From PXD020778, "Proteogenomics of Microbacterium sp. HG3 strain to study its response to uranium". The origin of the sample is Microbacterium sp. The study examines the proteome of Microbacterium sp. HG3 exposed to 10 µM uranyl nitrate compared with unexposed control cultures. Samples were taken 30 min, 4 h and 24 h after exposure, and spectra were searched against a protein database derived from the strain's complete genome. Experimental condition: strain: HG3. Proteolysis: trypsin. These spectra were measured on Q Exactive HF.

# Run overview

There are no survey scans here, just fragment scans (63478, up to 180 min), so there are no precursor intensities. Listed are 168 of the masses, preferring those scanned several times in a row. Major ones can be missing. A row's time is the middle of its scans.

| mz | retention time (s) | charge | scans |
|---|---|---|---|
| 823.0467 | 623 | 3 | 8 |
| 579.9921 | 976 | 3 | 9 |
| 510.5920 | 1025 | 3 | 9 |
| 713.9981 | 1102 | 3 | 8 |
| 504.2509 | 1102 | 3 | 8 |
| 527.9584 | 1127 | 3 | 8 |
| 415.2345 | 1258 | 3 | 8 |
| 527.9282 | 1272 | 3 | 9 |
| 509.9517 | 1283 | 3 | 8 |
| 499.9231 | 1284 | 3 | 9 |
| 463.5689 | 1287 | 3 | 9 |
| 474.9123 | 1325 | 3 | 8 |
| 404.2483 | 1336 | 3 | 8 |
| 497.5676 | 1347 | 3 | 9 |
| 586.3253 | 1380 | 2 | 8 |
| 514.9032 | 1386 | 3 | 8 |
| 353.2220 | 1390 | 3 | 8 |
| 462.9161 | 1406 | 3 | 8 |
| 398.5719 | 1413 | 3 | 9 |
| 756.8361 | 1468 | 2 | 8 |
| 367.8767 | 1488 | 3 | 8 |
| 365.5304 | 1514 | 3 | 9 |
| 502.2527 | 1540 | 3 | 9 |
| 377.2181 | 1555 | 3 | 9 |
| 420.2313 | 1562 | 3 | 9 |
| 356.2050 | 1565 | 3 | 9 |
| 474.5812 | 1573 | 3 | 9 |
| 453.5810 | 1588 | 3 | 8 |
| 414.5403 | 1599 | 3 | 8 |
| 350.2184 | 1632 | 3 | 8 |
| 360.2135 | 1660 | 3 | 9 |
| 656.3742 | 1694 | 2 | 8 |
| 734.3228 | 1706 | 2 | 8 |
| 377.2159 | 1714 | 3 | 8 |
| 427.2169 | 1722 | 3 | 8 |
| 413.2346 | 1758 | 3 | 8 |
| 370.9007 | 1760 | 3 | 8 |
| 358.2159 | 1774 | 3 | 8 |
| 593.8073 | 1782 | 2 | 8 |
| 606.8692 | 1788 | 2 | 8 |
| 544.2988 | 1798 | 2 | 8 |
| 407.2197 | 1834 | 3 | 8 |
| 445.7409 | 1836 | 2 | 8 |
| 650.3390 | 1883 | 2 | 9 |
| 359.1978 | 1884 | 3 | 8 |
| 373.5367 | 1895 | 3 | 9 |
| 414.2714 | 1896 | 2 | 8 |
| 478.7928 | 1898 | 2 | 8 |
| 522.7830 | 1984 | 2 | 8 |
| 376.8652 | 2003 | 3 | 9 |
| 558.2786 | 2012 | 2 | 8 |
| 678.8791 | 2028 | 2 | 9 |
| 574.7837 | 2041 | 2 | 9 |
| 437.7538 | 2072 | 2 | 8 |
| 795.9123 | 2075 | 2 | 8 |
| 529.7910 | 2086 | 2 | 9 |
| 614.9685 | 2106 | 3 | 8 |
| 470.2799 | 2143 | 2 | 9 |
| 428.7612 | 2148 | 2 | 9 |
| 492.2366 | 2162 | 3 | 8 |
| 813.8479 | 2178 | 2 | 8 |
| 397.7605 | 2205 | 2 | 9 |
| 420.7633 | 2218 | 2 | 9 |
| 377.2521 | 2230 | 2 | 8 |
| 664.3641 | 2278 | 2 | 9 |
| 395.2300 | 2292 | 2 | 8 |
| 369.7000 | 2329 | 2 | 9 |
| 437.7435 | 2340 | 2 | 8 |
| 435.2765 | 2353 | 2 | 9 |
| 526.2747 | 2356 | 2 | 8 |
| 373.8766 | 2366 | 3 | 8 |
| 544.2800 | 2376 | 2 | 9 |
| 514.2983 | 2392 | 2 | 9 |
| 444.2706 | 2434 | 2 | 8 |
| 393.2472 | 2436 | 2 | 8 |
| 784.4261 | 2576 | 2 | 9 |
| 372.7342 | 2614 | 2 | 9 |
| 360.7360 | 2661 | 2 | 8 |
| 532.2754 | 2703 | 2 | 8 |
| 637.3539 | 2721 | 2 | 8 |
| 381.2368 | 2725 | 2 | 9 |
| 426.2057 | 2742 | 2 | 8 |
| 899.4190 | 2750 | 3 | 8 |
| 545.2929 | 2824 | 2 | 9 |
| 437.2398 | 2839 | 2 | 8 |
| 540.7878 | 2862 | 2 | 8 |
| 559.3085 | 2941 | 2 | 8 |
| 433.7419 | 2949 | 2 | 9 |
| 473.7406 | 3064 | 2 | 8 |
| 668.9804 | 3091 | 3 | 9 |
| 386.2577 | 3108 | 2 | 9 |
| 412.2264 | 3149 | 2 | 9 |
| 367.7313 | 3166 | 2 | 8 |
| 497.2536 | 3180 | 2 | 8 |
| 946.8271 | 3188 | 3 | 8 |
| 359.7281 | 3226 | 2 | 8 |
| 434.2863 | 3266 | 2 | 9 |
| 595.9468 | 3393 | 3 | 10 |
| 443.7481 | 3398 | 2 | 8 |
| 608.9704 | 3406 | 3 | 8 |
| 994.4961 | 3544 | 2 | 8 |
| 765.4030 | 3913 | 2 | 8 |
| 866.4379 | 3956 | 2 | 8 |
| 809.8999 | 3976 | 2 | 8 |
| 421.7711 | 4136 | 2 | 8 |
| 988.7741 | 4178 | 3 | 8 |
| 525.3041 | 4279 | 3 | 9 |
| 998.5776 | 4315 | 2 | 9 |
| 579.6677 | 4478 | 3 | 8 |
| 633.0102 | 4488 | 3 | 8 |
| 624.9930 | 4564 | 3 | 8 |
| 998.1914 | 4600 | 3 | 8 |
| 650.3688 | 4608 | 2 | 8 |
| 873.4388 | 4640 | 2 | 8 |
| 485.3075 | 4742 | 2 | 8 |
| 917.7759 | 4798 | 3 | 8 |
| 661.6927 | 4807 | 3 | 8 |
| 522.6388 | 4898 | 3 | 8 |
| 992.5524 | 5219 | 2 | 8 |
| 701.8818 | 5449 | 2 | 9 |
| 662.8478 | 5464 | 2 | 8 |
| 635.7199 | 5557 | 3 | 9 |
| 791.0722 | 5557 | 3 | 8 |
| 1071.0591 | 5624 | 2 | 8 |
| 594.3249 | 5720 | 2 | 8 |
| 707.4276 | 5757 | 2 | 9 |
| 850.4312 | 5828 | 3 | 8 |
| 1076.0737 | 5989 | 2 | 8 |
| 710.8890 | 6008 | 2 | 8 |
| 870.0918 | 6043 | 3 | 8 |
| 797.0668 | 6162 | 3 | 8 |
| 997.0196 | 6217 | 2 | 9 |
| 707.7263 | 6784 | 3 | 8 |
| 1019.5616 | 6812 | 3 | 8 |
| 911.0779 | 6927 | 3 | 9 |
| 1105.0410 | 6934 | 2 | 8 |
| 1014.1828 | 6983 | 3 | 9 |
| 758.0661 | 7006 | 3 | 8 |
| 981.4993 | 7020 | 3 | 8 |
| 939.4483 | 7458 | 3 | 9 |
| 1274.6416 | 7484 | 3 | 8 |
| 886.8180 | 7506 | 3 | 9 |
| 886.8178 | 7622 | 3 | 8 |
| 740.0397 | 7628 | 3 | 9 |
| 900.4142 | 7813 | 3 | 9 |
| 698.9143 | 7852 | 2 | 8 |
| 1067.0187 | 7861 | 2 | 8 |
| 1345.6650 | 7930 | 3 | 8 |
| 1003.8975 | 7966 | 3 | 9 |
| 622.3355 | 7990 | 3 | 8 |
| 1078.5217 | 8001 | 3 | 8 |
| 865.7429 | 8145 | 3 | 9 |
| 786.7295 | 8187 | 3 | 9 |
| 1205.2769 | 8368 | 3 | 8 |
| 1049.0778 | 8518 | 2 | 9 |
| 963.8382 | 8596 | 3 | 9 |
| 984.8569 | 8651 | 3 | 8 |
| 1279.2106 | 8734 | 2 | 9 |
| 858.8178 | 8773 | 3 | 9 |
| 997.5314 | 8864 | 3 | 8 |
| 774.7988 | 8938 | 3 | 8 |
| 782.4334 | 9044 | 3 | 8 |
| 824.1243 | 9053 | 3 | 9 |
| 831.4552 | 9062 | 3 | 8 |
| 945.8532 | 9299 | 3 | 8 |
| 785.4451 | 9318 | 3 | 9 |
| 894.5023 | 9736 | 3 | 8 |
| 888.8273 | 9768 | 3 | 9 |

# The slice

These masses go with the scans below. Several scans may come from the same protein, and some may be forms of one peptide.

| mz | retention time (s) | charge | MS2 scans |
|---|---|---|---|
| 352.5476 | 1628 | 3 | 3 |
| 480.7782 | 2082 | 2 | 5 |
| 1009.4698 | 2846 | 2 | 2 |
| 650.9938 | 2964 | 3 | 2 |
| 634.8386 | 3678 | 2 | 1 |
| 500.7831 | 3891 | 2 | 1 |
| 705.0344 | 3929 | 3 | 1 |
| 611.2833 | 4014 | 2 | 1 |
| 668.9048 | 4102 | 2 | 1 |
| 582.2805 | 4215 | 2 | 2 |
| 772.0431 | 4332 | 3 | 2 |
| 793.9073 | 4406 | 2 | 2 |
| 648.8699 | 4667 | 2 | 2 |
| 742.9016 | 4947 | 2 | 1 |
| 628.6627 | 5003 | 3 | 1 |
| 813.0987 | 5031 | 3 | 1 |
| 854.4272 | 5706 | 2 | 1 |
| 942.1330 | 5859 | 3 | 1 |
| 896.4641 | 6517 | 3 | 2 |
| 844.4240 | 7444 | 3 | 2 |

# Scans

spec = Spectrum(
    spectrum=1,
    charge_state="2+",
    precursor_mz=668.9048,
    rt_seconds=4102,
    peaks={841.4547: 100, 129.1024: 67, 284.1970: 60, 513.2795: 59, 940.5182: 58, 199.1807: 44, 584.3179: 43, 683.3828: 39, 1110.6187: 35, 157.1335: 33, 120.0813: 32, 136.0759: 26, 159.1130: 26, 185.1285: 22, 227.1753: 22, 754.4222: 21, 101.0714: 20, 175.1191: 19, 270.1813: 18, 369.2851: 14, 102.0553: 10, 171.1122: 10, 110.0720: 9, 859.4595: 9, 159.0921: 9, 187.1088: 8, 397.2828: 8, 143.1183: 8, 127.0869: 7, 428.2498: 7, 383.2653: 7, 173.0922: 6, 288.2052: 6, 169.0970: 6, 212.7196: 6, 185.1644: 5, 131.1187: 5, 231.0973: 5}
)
Peptide: LIGLVSAVAPPSGR 0.90
Fragment annotation:
internal-IG-CO 143.1183
internal-VS-CO 159.1130
internal-AP 169.0970
internal-IG 171.1122
y1 175.1191
internal-VS 187.1088
a2 199.1807
b2 227.1753
internal-GLV 270.1813
b3 284.1970
a4 369.2851
internal-IGLV 383.2653
b4 397.2828
y5 513.2795
y6 584.3179
y7 683.3828
y8 754.4222
y9 841.4547
y10 940.5182
y12 1110.6187

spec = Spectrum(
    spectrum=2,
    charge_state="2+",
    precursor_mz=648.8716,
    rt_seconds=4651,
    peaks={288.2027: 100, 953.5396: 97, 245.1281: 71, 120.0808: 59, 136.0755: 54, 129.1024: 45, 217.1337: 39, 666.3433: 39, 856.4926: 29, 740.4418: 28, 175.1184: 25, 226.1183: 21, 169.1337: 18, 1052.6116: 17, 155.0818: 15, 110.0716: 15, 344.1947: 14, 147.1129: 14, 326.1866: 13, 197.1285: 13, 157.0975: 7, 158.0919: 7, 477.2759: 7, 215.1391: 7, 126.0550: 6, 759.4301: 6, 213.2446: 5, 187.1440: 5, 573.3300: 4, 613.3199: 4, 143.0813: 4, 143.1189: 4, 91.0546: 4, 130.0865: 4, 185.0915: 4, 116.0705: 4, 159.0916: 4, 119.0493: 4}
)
Peptide: FPVPPSVAVDLR 0.99
Fragment annotation:
immonium F 120.0808
internal-PS-CO 157.0975
y1-NH3 158.0919
internal-PV-CO 169.1337
y1 175.1184
internal-PS 185.0915
internal-PV 197.1285
a2 217.1337
b2 245.1281
y2 288.2027
b3-H2O 326.1866
b3 344.1947
y9++ 477.2759
y5 573.3300
y7 759.4301
y8 856.4926
y9 953.5396
y10 1052.6116

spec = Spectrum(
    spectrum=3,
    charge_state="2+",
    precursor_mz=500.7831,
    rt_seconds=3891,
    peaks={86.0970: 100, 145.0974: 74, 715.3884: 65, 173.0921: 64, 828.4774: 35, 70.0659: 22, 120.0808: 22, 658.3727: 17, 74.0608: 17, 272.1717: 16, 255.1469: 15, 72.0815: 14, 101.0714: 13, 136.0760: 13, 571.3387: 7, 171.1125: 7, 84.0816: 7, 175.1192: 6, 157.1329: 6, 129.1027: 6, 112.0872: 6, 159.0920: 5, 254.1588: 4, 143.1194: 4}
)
Peptide: TALGSWIPR 0.99
Fragment annotation:
immonium P 70.0659
a1 74.0608
immonium L/I 86.0970
immonium R-NH3 112.0872
internal-LG-CO 143.1194
a2 145.0974
immonium W 159.0920
internal-LG 171.1125
b2 173.0921
y1 175.1192
y2-NH3 255.1469
y2 272.1717
y4 571.3387
y5 658.3727
y6 715.3884
y7 828.4774

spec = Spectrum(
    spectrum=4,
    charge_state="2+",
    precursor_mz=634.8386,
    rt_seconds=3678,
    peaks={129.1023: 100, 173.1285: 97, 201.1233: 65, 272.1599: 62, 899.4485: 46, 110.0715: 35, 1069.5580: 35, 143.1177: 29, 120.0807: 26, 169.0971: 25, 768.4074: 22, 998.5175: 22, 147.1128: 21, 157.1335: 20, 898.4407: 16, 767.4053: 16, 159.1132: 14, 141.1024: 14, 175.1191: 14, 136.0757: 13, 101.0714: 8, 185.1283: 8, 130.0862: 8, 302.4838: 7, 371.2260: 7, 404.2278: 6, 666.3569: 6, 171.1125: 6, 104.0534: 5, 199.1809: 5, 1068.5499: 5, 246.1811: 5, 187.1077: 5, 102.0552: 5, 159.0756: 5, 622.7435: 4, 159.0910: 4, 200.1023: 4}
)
Peptide: SIAVMTYVTQR 0.99
Fragment annotation:
immonium Q 101.0714
immonium M 104.0534
immonium Y 136.0757
a2 173.1285
y1 175.1191
b2 201.1233
b3 272.1599
b4 371.2260
y3 404.2278
y5 666.3569
y6 767.4053
y7 898.4407
y9 1068.5499

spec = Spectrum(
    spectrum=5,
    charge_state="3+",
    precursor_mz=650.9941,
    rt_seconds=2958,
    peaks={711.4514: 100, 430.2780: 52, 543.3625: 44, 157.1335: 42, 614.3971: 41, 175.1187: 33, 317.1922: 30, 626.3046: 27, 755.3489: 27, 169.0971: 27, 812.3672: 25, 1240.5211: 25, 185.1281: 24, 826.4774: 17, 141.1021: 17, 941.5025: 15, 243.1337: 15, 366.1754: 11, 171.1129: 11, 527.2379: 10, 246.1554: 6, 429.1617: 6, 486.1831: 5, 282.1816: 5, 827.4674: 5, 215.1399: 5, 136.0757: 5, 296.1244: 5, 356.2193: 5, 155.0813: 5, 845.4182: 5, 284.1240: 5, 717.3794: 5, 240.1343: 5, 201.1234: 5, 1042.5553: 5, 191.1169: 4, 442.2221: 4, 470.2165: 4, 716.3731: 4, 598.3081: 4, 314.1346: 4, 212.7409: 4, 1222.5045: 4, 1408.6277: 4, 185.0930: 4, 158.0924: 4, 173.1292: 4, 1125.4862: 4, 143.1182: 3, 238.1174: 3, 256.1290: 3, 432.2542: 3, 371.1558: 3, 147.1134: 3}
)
Peptide: AFNHGVEGPTDDPAILAAR 0.99
Fragment annotation:
internal-PA-CO 141.1021
internal-GP 155.0813
internal-AI-CO 157.1335
y1-NH3 158.0924
internal-PA 169.0971
y1 175.1187
internal-AI 185.1281
a2 191.1169
internal-GPT-H2O 238.1174
y2 246.1554
internal-GPT 256.1290
internal-PAI 282.1816
internal-EGP 284.1240
internal-PTD-H2O 296.1244
internal-PTD 314.1346
y3 317.1922
internal-GPTD 371.1558
internal-PTDD 429.1617
y4 430.2780
a4 442.2221
b4 470.2165
b5 527.2379
y5 543.3625
a6 598.3081
y6 614.3971
b6 626.3046
y7 711.4514
b7 755.3489
b8 812.3672
y8 826.4774
y9 941.5025
y10 1042.5553
b11 1125.4862
b12-H2O 1222.5045
b12 1240.5211
b14 1408.6277

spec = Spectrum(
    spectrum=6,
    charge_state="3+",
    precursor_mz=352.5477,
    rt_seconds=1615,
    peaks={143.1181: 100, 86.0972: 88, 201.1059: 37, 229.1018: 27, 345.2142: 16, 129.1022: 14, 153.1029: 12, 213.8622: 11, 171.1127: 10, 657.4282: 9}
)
Peptide: GLPMIAKPTK 0.90
Source protein: Epimerase (PWF71_00840, A0AAJ5VBJ7, Microbacterium maritypicum)
Fragment annotation:
immonium L/I 86.0972
y1-H2O 129.1022
a2 143.1181
b2-H2O 153.1029
b2 171.1127
internal-PM-CO 201.1059
internal-PM 229.1018
y3 345.2142
y6 657.4282

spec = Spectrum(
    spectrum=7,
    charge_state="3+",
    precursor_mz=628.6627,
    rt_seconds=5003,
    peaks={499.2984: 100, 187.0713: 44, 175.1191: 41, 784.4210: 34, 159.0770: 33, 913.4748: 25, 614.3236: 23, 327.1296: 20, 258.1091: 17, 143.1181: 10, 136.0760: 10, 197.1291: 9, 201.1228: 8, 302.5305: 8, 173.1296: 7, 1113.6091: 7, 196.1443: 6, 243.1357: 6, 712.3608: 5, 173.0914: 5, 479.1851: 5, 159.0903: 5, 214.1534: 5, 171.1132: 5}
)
Peptide: DAASIGVNASLTGIDPAGVR 0.90
Source protein: a variant or close relative of Dihydrolipoyl dehydrogenase (pdhD, A0A4Y4B627, Microbacterium maritypicum)
Fragment annotation:
internal-IG-CO 143.1181
a2 159.0770
internal-IG 171.1132
internal-SI-CO 173.1296
y1 175.1191
b2 187.0713
internal-SI 201.1228
b3 258.1091
b4-H2O 327.1296
y5 499.2984

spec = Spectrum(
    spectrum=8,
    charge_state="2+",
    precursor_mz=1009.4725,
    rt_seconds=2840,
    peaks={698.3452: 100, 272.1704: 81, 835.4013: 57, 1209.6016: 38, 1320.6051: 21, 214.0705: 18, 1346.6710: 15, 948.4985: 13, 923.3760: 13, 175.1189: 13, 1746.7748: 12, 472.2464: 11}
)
Peptide: DGLAADEHNFLHPEAEPR 0.99
Fragment annotation:
y1 175.1189
y2 272.1704
y4 472.2464
y6 698.3452
y7 835.4013
b9 923.3760
y8 948.4985
y10 1209.6016
b12 1320.6051
y11 1346.6710
b16 1746.7748

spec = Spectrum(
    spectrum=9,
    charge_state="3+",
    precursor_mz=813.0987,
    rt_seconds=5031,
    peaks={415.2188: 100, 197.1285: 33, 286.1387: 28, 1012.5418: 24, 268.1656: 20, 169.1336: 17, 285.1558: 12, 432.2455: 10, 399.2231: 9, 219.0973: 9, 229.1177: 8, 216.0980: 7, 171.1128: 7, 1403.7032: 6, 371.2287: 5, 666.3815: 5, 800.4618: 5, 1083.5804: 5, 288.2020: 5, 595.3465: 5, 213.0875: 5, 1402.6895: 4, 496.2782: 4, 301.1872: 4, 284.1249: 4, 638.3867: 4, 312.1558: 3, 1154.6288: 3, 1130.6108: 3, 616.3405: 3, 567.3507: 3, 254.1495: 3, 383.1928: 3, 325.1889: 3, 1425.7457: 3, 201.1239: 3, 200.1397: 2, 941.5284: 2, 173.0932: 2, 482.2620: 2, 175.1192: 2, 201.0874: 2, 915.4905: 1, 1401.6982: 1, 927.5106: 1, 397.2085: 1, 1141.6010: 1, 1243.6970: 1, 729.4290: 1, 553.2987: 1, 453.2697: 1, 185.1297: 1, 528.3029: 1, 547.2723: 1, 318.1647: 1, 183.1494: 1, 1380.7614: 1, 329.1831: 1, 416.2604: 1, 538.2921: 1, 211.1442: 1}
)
Peptide: AEPNRFLVVDAAAAPDAIAEQIR 0.90
Fragment annotation:
a2 173.0932
y1 175.1192
b2 201.0874
y2 288.2020
y3 416.2604
y5 616.3405
y6 729.4290
y7 800.4618
y8 915.4905
b8 927.5106
y9 1012.5418
y10 1083.5804
b10 1141.6010
y11 1154.6288
b14 1425.7457

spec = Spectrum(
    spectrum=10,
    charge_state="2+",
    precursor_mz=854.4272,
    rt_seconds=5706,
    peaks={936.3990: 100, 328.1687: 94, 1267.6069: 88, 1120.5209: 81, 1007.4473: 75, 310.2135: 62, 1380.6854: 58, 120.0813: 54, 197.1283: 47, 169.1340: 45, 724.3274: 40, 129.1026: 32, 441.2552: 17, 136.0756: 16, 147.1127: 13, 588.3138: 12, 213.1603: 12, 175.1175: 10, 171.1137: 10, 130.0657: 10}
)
Peptide: MPVLFLAPDAEEYGR 0.99
Fragment annotation:
immonium F 120.0813
immonium Y 136.0756
internal-PV-CO 169.1340
y1 175.1175
internal-PV 197.1283
internal-VL 213.1603
internal-PVL 310.2135
b3 328.1687
b4 441.2552
b5 588.3138
y6 724.3274
y8 936.3990
y9 1007.4473
y10 1120.5209
y11 1267.6069
y12 1380.6854

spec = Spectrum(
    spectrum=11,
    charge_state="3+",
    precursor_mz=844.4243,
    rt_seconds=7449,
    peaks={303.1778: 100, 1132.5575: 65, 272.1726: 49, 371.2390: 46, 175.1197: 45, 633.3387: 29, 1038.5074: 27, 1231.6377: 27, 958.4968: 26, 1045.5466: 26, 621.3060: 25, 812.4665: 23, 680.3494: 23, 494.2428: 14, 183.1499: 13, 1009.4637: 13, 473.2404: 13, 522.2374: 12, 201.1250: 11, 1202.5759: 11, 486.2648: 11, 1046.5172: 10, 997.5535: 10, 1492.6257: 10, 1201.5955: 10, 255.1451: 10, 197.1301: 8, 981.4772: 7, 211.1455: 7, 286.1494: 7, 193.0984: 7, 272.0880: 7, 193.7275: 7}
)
Peptide: VAFSGFAPGFGYVVSSDPLFDVPR 0.99
Source protein: 5-oxoprolinase/urea amidolyase family protein (F6W70_11615, A0AAD3ZY50, Microbacterium maritypicum)
Fragment annotation:
y1 175.1197
internal-PL-CO 183.1499
internal-VP 197.1301
internal-PL 211.1455
y2-NH3 255.1451
y2 272.1726
y3 371.2390
internal-DPLF 473.2404
y4 486.2648
internal-PGFGY 522.2374
internal-PGFGYV 621.3060
y5 633.3387
b7 680.3494
y8 958.4968
b10 981.4772
b11 1038.5074
y9 1045.5466
y10 1132.5575
y11 1231.6377

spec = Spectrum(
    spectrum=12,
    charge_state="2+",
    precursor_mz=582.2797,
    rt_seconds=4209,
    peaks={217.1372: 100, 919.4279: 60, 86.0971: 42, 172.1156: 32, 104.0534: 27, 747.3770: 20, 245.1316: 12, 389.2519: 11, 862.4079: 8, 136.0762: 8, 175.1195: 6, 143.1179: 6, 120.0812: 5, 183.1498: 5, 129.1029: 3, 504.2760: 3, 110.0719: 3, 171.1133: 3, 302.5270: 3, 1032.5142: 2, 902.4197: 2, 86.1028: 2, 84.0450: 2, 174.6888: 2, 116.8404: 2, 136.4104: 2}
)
Peptide: MLDHYQQTK 0.90
Source protein: Aldehyde dehydrogenase (F6W70_17050, A0AAD3ZXC4, Microbacterium maritypicum)
Fragment annotation:
immonium Q-NH3 84.0450
immonium L/I 86.0971
immonium M 104.0534
immonium H 110.0719
y1-H2O 129.1029
immonium Y 136.0762
a2 217.1372
b2 245.1316
y4 504.2760
y7 919.4279
y8 1032.5142

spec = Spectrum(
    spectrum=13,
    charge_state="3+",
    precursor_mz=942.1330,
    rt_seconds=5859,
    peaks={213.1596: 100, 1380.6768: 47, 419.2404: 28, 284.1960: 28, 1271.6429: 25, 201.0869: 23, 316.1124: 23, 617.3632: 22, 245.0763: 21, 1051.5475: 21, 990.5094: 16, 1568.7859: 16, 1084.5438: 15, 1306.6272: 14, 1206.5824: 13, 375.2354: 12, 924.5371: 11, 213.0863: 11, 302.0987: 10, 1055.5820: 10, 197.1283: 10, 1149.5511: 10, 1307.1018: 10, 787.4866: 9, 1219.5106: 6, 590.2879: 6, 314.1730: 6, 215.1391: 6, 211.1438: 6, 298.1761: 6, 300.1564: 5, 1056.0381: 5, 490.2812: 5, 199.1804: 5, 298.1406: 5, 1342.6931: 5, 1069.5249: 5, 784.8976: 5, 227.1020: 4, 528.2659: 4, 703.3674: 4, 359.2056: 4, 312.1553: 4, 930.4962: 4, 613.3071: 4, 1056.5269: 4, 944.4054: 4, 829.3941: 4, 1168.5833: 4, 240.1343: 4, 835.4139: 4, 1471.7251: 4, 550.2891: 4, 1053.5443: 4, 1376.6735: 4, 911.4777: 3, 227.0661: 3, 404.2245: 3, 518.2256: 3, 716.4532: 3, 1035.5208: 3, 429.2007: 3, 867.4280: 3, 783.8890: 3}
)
Peptide: no reliable match

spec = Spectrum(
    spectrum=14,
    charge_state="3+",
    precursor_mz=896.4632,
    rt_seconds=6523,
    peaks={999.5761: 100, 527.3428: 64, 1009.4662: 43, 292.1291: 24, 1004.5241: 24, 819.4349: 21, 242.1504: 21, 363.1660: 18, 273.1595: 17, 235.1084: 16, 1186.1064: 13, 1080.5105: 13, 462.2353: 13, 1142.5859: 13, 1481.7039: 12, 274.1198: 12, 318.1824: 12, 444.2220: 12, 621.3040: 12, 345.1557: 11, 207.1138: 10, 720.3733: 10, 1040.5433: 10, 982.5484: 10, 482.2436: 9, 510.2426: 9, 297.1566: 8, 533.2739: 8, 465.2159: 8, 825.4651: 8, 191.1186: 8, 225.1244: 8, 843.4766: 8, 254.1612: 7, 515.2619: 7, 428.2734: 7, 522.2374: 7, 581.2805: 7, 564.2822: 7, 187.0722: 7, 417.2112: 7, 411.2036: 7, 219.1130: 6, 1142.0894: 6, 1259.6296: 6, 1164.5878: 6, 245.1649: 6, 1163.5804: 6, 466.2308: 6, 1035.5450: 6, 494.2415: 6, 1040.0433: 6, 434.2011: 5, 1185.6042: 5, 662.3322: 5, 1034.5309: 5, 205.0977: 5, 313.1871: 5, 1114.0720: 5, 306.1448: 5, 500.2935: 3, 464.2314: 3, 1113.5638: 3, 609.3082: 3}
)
Peptide: VAFSGFAPGFGYVVSSDPLFDVPRR 0.90
Source protein: 5-oxoprolinase/urea amidolyase family protein (F6W70_11615, A0AAD3ZY50, Microbacterium maritypicum)
Fragment annotation:
internal-FSG-H2O 274.1198
internal-FSG 292.1291
internal-AFS 306.1448
b3 318.1824
internal-AFSG 363.1660
y3 428.2734
b5-H2O 444.2220
b5 462.2353
y8++ 500.2935
internal-PGFGY 522.2374
y4 527.3428
b6 609.3082
internal-PGFGYV 621.3040
b7-H2O 662.3322
y8-NH3 982.5484
y8 999.5761
y18++ 1004.5241
y19++ 1040.0433
y19++ M+1 1040.5433
y20++ 1113.5638
y20++ M+1 1114.0720
y21++ 1142.0894
y21++ M+1 1142.5859
y22++ 1185.6042
y22++ M+1 1186.1064

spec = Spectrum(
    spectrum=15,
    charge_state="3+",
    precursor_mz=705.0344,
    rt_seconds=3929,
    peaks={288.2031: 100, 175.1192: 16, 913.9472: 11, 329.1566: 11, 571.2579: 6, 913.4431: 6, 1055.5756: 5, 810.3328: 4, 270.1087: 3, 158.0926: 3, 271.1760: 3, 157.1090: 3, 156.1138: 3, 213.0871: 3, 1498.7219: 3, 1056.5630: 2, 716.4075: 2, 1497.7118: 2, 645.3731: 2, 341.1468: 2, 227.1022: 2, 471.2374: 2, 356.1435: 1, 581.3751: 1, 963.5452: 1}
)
Peptide: RGDGGQPYARPEELLADLR 0.90
Fragment annotation:
y1-H2O 157.1090
y1-NH3 158.0926
y1 175.1192
internal-PE 227.1022
y2-NH3 271.1760
y2 288.2031
b3 329.1566
internal-PEE 356.1435
b6 571.2579
b17++ 913.4431
b17++ M+1 913.9472
y9 1055.5756

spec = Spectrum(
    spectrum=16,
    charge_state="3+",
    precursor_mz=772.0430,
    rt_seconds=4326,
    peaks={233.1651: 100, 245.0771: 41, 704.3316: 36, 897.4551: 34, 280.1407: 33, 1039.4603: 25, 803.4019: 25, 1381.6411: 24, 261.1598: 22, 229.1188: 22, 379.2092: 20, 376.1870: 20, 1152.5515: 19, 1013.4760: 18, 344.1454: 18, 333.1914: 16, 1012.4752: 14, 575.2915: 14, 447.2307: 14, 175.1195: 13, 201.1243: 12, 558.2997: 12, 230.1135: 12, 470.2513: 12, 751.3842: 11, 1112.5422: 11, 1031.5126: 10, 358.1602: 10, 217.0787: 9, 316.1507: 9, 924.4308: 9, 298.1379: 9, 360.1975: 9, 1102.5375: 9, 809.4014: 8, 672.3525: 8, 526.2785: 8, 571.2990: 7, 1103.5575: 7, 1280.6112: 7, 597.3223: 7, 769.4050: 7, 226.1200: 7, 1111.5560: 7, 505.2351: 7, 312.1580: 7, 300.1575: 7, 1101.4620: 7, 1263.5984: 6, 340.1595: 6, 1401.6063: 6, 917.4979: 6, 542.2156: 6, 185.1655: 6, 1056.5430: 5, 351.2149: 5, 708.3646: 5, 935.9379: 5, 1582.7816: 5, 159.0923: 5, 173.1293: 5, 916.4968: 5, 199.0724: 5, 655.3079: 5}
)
Peptide: FLDEVESITQIDDTHTHWK 0.90
Fragment annotation:
immonium W 159.0923
a2 233.1651
b2 261.1598
internal-VES-H2O 298.1379
internal-VES 316.1507
y2 333.1914
internal-THT 340.1595
internal-DEV 344.1454
internal-LDE 358.1602
b3 376.1870
y3 470.2513
b4 505.2351
y4 571.2990
y5 708.3646
y6 809.4014
y7 924.4308
y8 1039.4603
y9 1152.5515
y10-NH3 1263.5984
y10 1280.6112
y11 1381.6411

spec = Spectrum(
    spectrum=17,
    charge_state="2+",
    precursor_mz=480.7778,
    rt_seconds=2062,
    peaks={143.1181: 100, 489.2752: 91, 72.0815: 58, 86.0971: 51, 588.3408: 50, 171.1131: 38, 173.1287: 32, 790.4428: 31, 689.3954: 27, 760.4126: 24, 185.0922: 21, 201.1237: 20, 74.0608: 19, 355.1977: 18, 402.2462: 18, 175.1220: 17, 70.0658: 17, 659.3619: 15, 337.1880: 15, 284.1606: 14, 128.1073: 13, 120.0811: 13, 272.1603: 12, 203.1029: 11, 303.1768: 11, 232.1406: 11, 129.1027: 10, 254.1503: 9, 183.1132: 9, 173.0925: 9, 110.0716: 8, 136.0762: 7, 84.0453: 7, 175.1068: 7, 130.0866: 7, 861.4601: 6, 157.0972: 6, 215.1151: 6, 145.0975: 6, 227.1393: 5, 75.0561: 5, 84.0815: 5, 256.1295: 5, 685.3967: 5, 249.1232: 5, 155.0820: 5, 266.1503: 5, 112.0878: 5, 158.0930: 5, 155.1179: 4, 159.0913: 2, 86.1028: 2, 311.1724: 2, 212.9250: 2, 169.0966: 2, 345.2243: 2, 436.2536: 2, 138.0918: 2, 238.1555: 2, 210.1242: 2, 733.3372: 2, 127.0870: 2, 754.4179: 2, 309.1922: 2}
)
Peptide: GITTVSGLGR 0.99
Source protein: Dihydrolipoyl dehydrogenase (pdhD, A0A4Y4B627, Microbacterium maritypicum)
Fragment annotation:
immonium V 72.0815
immonium T 74.0608
immonium L/I 86.0971
immonium R-NH3 112.0878
a2 143.1181
y1-NH3 158.0930
b2 171.1131
internal-TT-CO 175.1068
y1 175.1220
internal-TT-H2O 185.0922
internal-TT 203.1029
y2-NH3 215.1151
y2 232.1406
b3-H2O 254.1503
b3 272.1603
y3 345.2243
b4-H2O 355.1977
y4 402.2462
y5 489.2752
y6 588.3408
y7 689.3954
y8 790.4428
Probable second peptide in the scan: VTTAVWAGR (2+), giving b2 201.1237, y3 303.1768, y6 659.3619, y7 760.4126, y8 861.4601

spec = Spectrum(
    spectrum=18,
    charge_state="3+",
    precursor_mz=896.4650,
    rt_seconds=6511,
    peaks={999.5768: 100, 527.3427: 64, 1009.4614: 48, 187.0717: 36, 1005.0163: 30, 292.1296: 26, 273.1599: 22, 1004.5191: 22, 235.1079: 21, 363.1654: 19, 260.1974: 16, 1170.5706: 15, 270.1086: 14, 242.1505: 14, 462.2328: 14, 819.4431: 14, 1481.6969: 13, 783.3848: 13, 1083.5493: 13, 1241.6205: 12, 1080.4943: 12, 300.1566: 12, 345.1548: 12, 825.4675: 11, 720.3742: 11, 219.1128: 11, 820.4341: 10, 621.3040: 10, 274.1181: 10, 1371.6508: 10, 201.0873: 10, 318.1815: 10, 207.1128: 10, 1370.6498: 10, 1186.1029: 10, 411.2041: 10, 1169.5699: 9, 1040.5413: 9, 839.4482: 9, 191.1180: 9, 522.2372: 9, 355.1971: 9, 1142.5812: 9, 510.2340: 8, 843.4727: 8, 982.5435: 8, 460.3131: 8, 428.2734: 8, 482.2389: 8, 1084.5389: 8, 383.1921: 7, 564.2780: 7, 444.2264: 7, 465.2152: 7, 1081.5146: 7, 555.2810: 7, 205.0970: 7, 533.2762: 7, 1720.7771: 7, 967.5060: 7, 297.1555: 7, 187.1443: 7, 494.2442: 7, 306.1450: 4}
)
The same precursor as scan 14 and at about the same time. Recurring here: that scan's b3, b5, y3, y4, y8 and y18++.
Peptide: VAFSGFAPGFGYVVSSDPLFDVPRR 0.90
Source protein: 5-oxoprolinase/urea amidolyase family protein (F6W70_11615, A0AAD3ZY50, Microbacterium maritypicum)
Fragment annotation:
internal-FSG-H2O 274.1181
internal-FSG 292.1296
internal-AFS 306.1450
b3 318.1815
internal-AFSG 363.1654
y3 428.2734
b5-H2O 444.2264
b5 462.2328
internal-PGFGY 522.2372
y4 527.3427
internal-PGFGYV 621.3040
y8-NH3 982.5435
y8 999.5768
y18++ 1004.5191
y18++ M+1 1005.0163
Probable second peptide in the scan: DALPDGLTALDYAEASDQDTYTVLK (3+), giving b2 187.0717, y2 260.1974, b3 300.1566, y4 460.3131, b8 783.3848, y7 839.4482, b10 967.5060, y10 1169.5699

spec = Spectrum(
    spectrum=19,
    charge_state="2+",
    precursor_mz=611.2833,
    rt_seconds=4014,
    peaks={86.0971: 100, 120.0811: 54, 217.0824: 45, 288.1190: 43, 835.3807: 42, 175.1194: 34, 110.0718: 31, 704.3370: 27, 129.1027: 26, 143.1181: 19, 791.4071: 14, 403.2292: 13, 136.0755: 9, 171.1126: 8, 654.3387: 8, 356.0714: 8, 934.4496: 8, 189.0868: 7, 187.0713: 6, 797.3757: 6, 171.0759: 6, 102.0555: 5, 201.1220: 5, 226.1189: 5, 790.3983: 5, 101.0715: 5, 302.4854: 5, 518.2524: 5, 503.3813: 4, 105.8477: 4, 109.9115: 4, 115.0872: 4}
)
Peptide: TDAVMWDIDR 0.99
Source protein: a variant or close relative of 5-oxoprolinase/urea amidolyase family protein (F6W70_11615, A0AAD3ZY50, Microbacterium maritypicum)
Fragment annotation:
immonium L/I 86.0971
internal-AV-CO 143.1181
internal-AV 171.1126
y1 175.1194
internal-DA 187.0713
a2 189.0868
b2 217.0824
b3 288.1190
y3 403.2292
y4 518.2524
y5 704.3370
y6 835.3807
y7 934.4496

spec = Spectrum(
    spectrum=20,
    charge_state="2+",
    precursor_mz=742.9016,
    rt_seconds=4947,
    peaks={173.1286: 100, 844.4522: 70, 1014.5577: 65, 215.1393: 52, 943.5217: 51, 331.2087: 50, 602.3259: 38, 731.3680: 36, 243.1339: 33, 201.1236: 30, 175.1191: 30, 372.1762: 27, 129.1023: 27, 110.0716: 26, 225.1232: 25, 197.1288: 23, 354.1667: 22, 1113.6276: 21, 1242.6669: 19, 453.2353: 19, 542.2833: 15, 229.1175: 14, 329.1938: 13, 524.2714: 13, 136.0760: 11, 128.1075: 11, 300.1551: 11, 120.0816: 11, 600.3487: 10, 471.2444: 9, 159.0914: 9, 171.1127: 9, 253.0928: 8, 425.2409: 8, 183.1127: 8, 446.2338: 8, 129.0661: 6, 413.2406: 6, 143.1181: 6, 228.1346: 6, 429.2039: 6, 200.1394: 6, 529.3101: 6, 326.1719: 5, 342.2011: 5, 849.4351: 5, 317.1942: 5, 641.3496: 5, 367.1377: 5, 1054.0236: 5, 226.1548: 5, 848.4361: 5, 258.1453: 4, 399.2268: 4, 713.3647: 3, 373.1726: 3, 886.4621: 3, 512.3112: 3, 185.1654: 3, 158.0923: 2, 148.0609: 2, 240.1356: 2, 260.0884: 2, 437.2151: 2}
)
Peptide: EIEVAVLEGVDGVR 0.99
Fragment annotation:
internal-VA-CO 143.1181
y1-NH3 158.0923
internal-VA 171.1127
y1 175.1191
internal-EV-CO 201.1236
a2 215.1393
b2-H2O 225.1232
internal-EV 229.1175
b2 243.1339
internal-EVA 300.1551
y3 331.2087
internal-IEV 342.2011
b3-H2O 354.1667
b3 372.1762
internal-EVAV 399.2268
internal-IEVA 413.2406
y4 446.2338
b4-H2O 453.2353
b4 471.2444
b5-H2O 524.2714
b5 542.2833
y6 602.3259
b6 641.3496
y7-H2O 713.3647
y7 731.3680
y8 844.4522
y9 943.5217
y10 1014.5577
y11 1113.6276
y12 1242.6669

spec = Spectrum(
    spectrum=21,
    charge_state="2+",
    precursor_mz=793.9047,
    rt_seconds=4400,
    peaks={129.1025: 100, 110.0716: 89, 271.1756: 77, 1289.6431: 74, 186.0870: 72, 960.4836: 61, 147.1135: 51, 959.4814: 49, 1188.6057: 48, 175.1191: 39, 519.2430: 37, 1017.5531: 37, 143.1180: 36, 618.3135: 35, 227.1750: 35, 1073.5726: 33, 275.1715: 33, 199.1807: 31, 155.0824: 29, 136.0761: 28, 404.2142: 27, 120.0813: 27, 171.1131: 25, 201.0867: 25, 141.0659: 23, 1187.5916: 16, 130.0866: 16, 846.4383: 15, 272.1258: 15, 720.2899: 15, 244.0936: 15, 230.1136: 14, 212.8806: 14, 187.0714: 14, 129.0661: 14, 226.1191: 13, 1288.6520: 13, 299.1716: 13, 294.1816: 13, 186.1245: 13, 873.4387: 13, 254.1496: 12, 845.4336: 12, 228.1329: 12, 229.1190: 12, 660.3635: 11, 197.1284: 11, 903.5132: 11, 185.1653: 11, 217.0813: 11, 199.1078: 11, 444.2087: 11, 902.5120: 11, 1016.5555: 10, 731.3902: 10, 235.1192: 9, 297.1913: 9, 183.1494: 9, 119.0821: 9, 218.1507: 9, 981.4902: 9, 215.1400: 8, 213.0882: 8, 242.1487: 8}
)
Peptide: AGGLTDLNNLVDEGAK 0.99
Fragment annotation:
b2 129.0661
y1-H2O 129.1025
y1-NH3 130.0866
y1 147.1135
b3 186.0870
y2 218.1507
internal-GGL 228.1329
a4 271.1756
y3 275.1715
b4 299.1716
y4 404.2142
internal-TDLN 444.2087
y5 519.2430
y6 618.3135
y7 731.3902
y8 845.4336
y9 959.4814
y11 1187.5916
y12 1288.6520

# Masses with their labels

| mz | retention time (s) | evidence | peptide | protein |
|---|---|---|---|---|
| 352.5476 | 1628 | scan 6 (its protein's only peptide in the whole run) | GLPMIAKPTK | Epimerase (A0AAJ5VBJ7) (rests on one peptide) |
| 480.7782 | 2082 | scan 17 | GITTVSGLGR | pdhD |
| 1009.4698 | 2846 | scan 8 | DGLAADEHNFLHPEAEPR | - |
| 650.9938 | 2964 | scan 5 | AFNHGVEGPTDDPAILAAR | - |
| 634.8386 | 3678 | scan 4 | SIAVMTYVTQR | - |
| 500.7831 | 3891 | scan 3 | TALGSWIPR | - |
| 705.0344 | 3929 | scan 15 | RGDGGQPYARPEELLADLR | - |
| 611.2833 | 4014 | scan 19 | TDAVMWDIDR | a variant or close relative of 5-oxoprolinase/urea amidolyase family protein (A0AAD3ZY50) |
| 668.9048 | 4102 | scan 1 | LIGLVSAVAPPSGR | - |
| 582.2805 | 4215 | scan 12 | MLDHYQQTK | Aldehyde dehydrogenase (A0AAD3ZXC4) |
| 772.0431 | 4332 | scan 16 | FLDEVESITQIDDTHTHWK | - |
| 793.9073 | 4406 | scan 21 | AGGLTDLNNLVDEGAK | - |
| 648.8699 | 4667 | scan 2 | FPVPPSVAVDLR | - |
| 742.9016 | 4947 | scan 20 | EIEVAVLEGVDGVR | - |
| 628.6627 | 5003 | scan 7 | DAASIGVNASLTGIDPAGVR | a variant or close relative of pdhD |
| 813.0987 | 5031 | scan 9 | AEPNRFLVVDAAAAPDAIAEQIR | - |
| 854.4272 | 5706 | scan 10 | MPVLFLAPDAEEYGR | - |
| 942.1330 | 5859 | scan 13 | unlabelled | - |
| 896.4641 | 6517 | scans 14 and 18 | VAFSGFAPGFGYVVSSDPLFDVPRR | 5-oxoprolinase/urea amidolyase family protein (A0AAD3ZY50) |
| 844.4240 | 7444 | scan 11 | VAFSGFAPGFGYVVSSDPLFDVPR | 5-oxoprolinase/urea amidolyase family protein (A0AAD3ZY50) |

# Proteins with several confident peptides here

- Scans 7 and 17: 2 peptides of Dihydrolipoyl dehydrogenase (pdhD, A0A4Y4B627, Microbacterium maritypicum) or of its close relatives.
- Scans 11, 14, 18 and 19: 3 peptides of 5-oxoprolinase/urea amidolyase family protein (F6W70_11615, A0AAD3ZY50, Microbacterium maritypicum) or of its close relatives.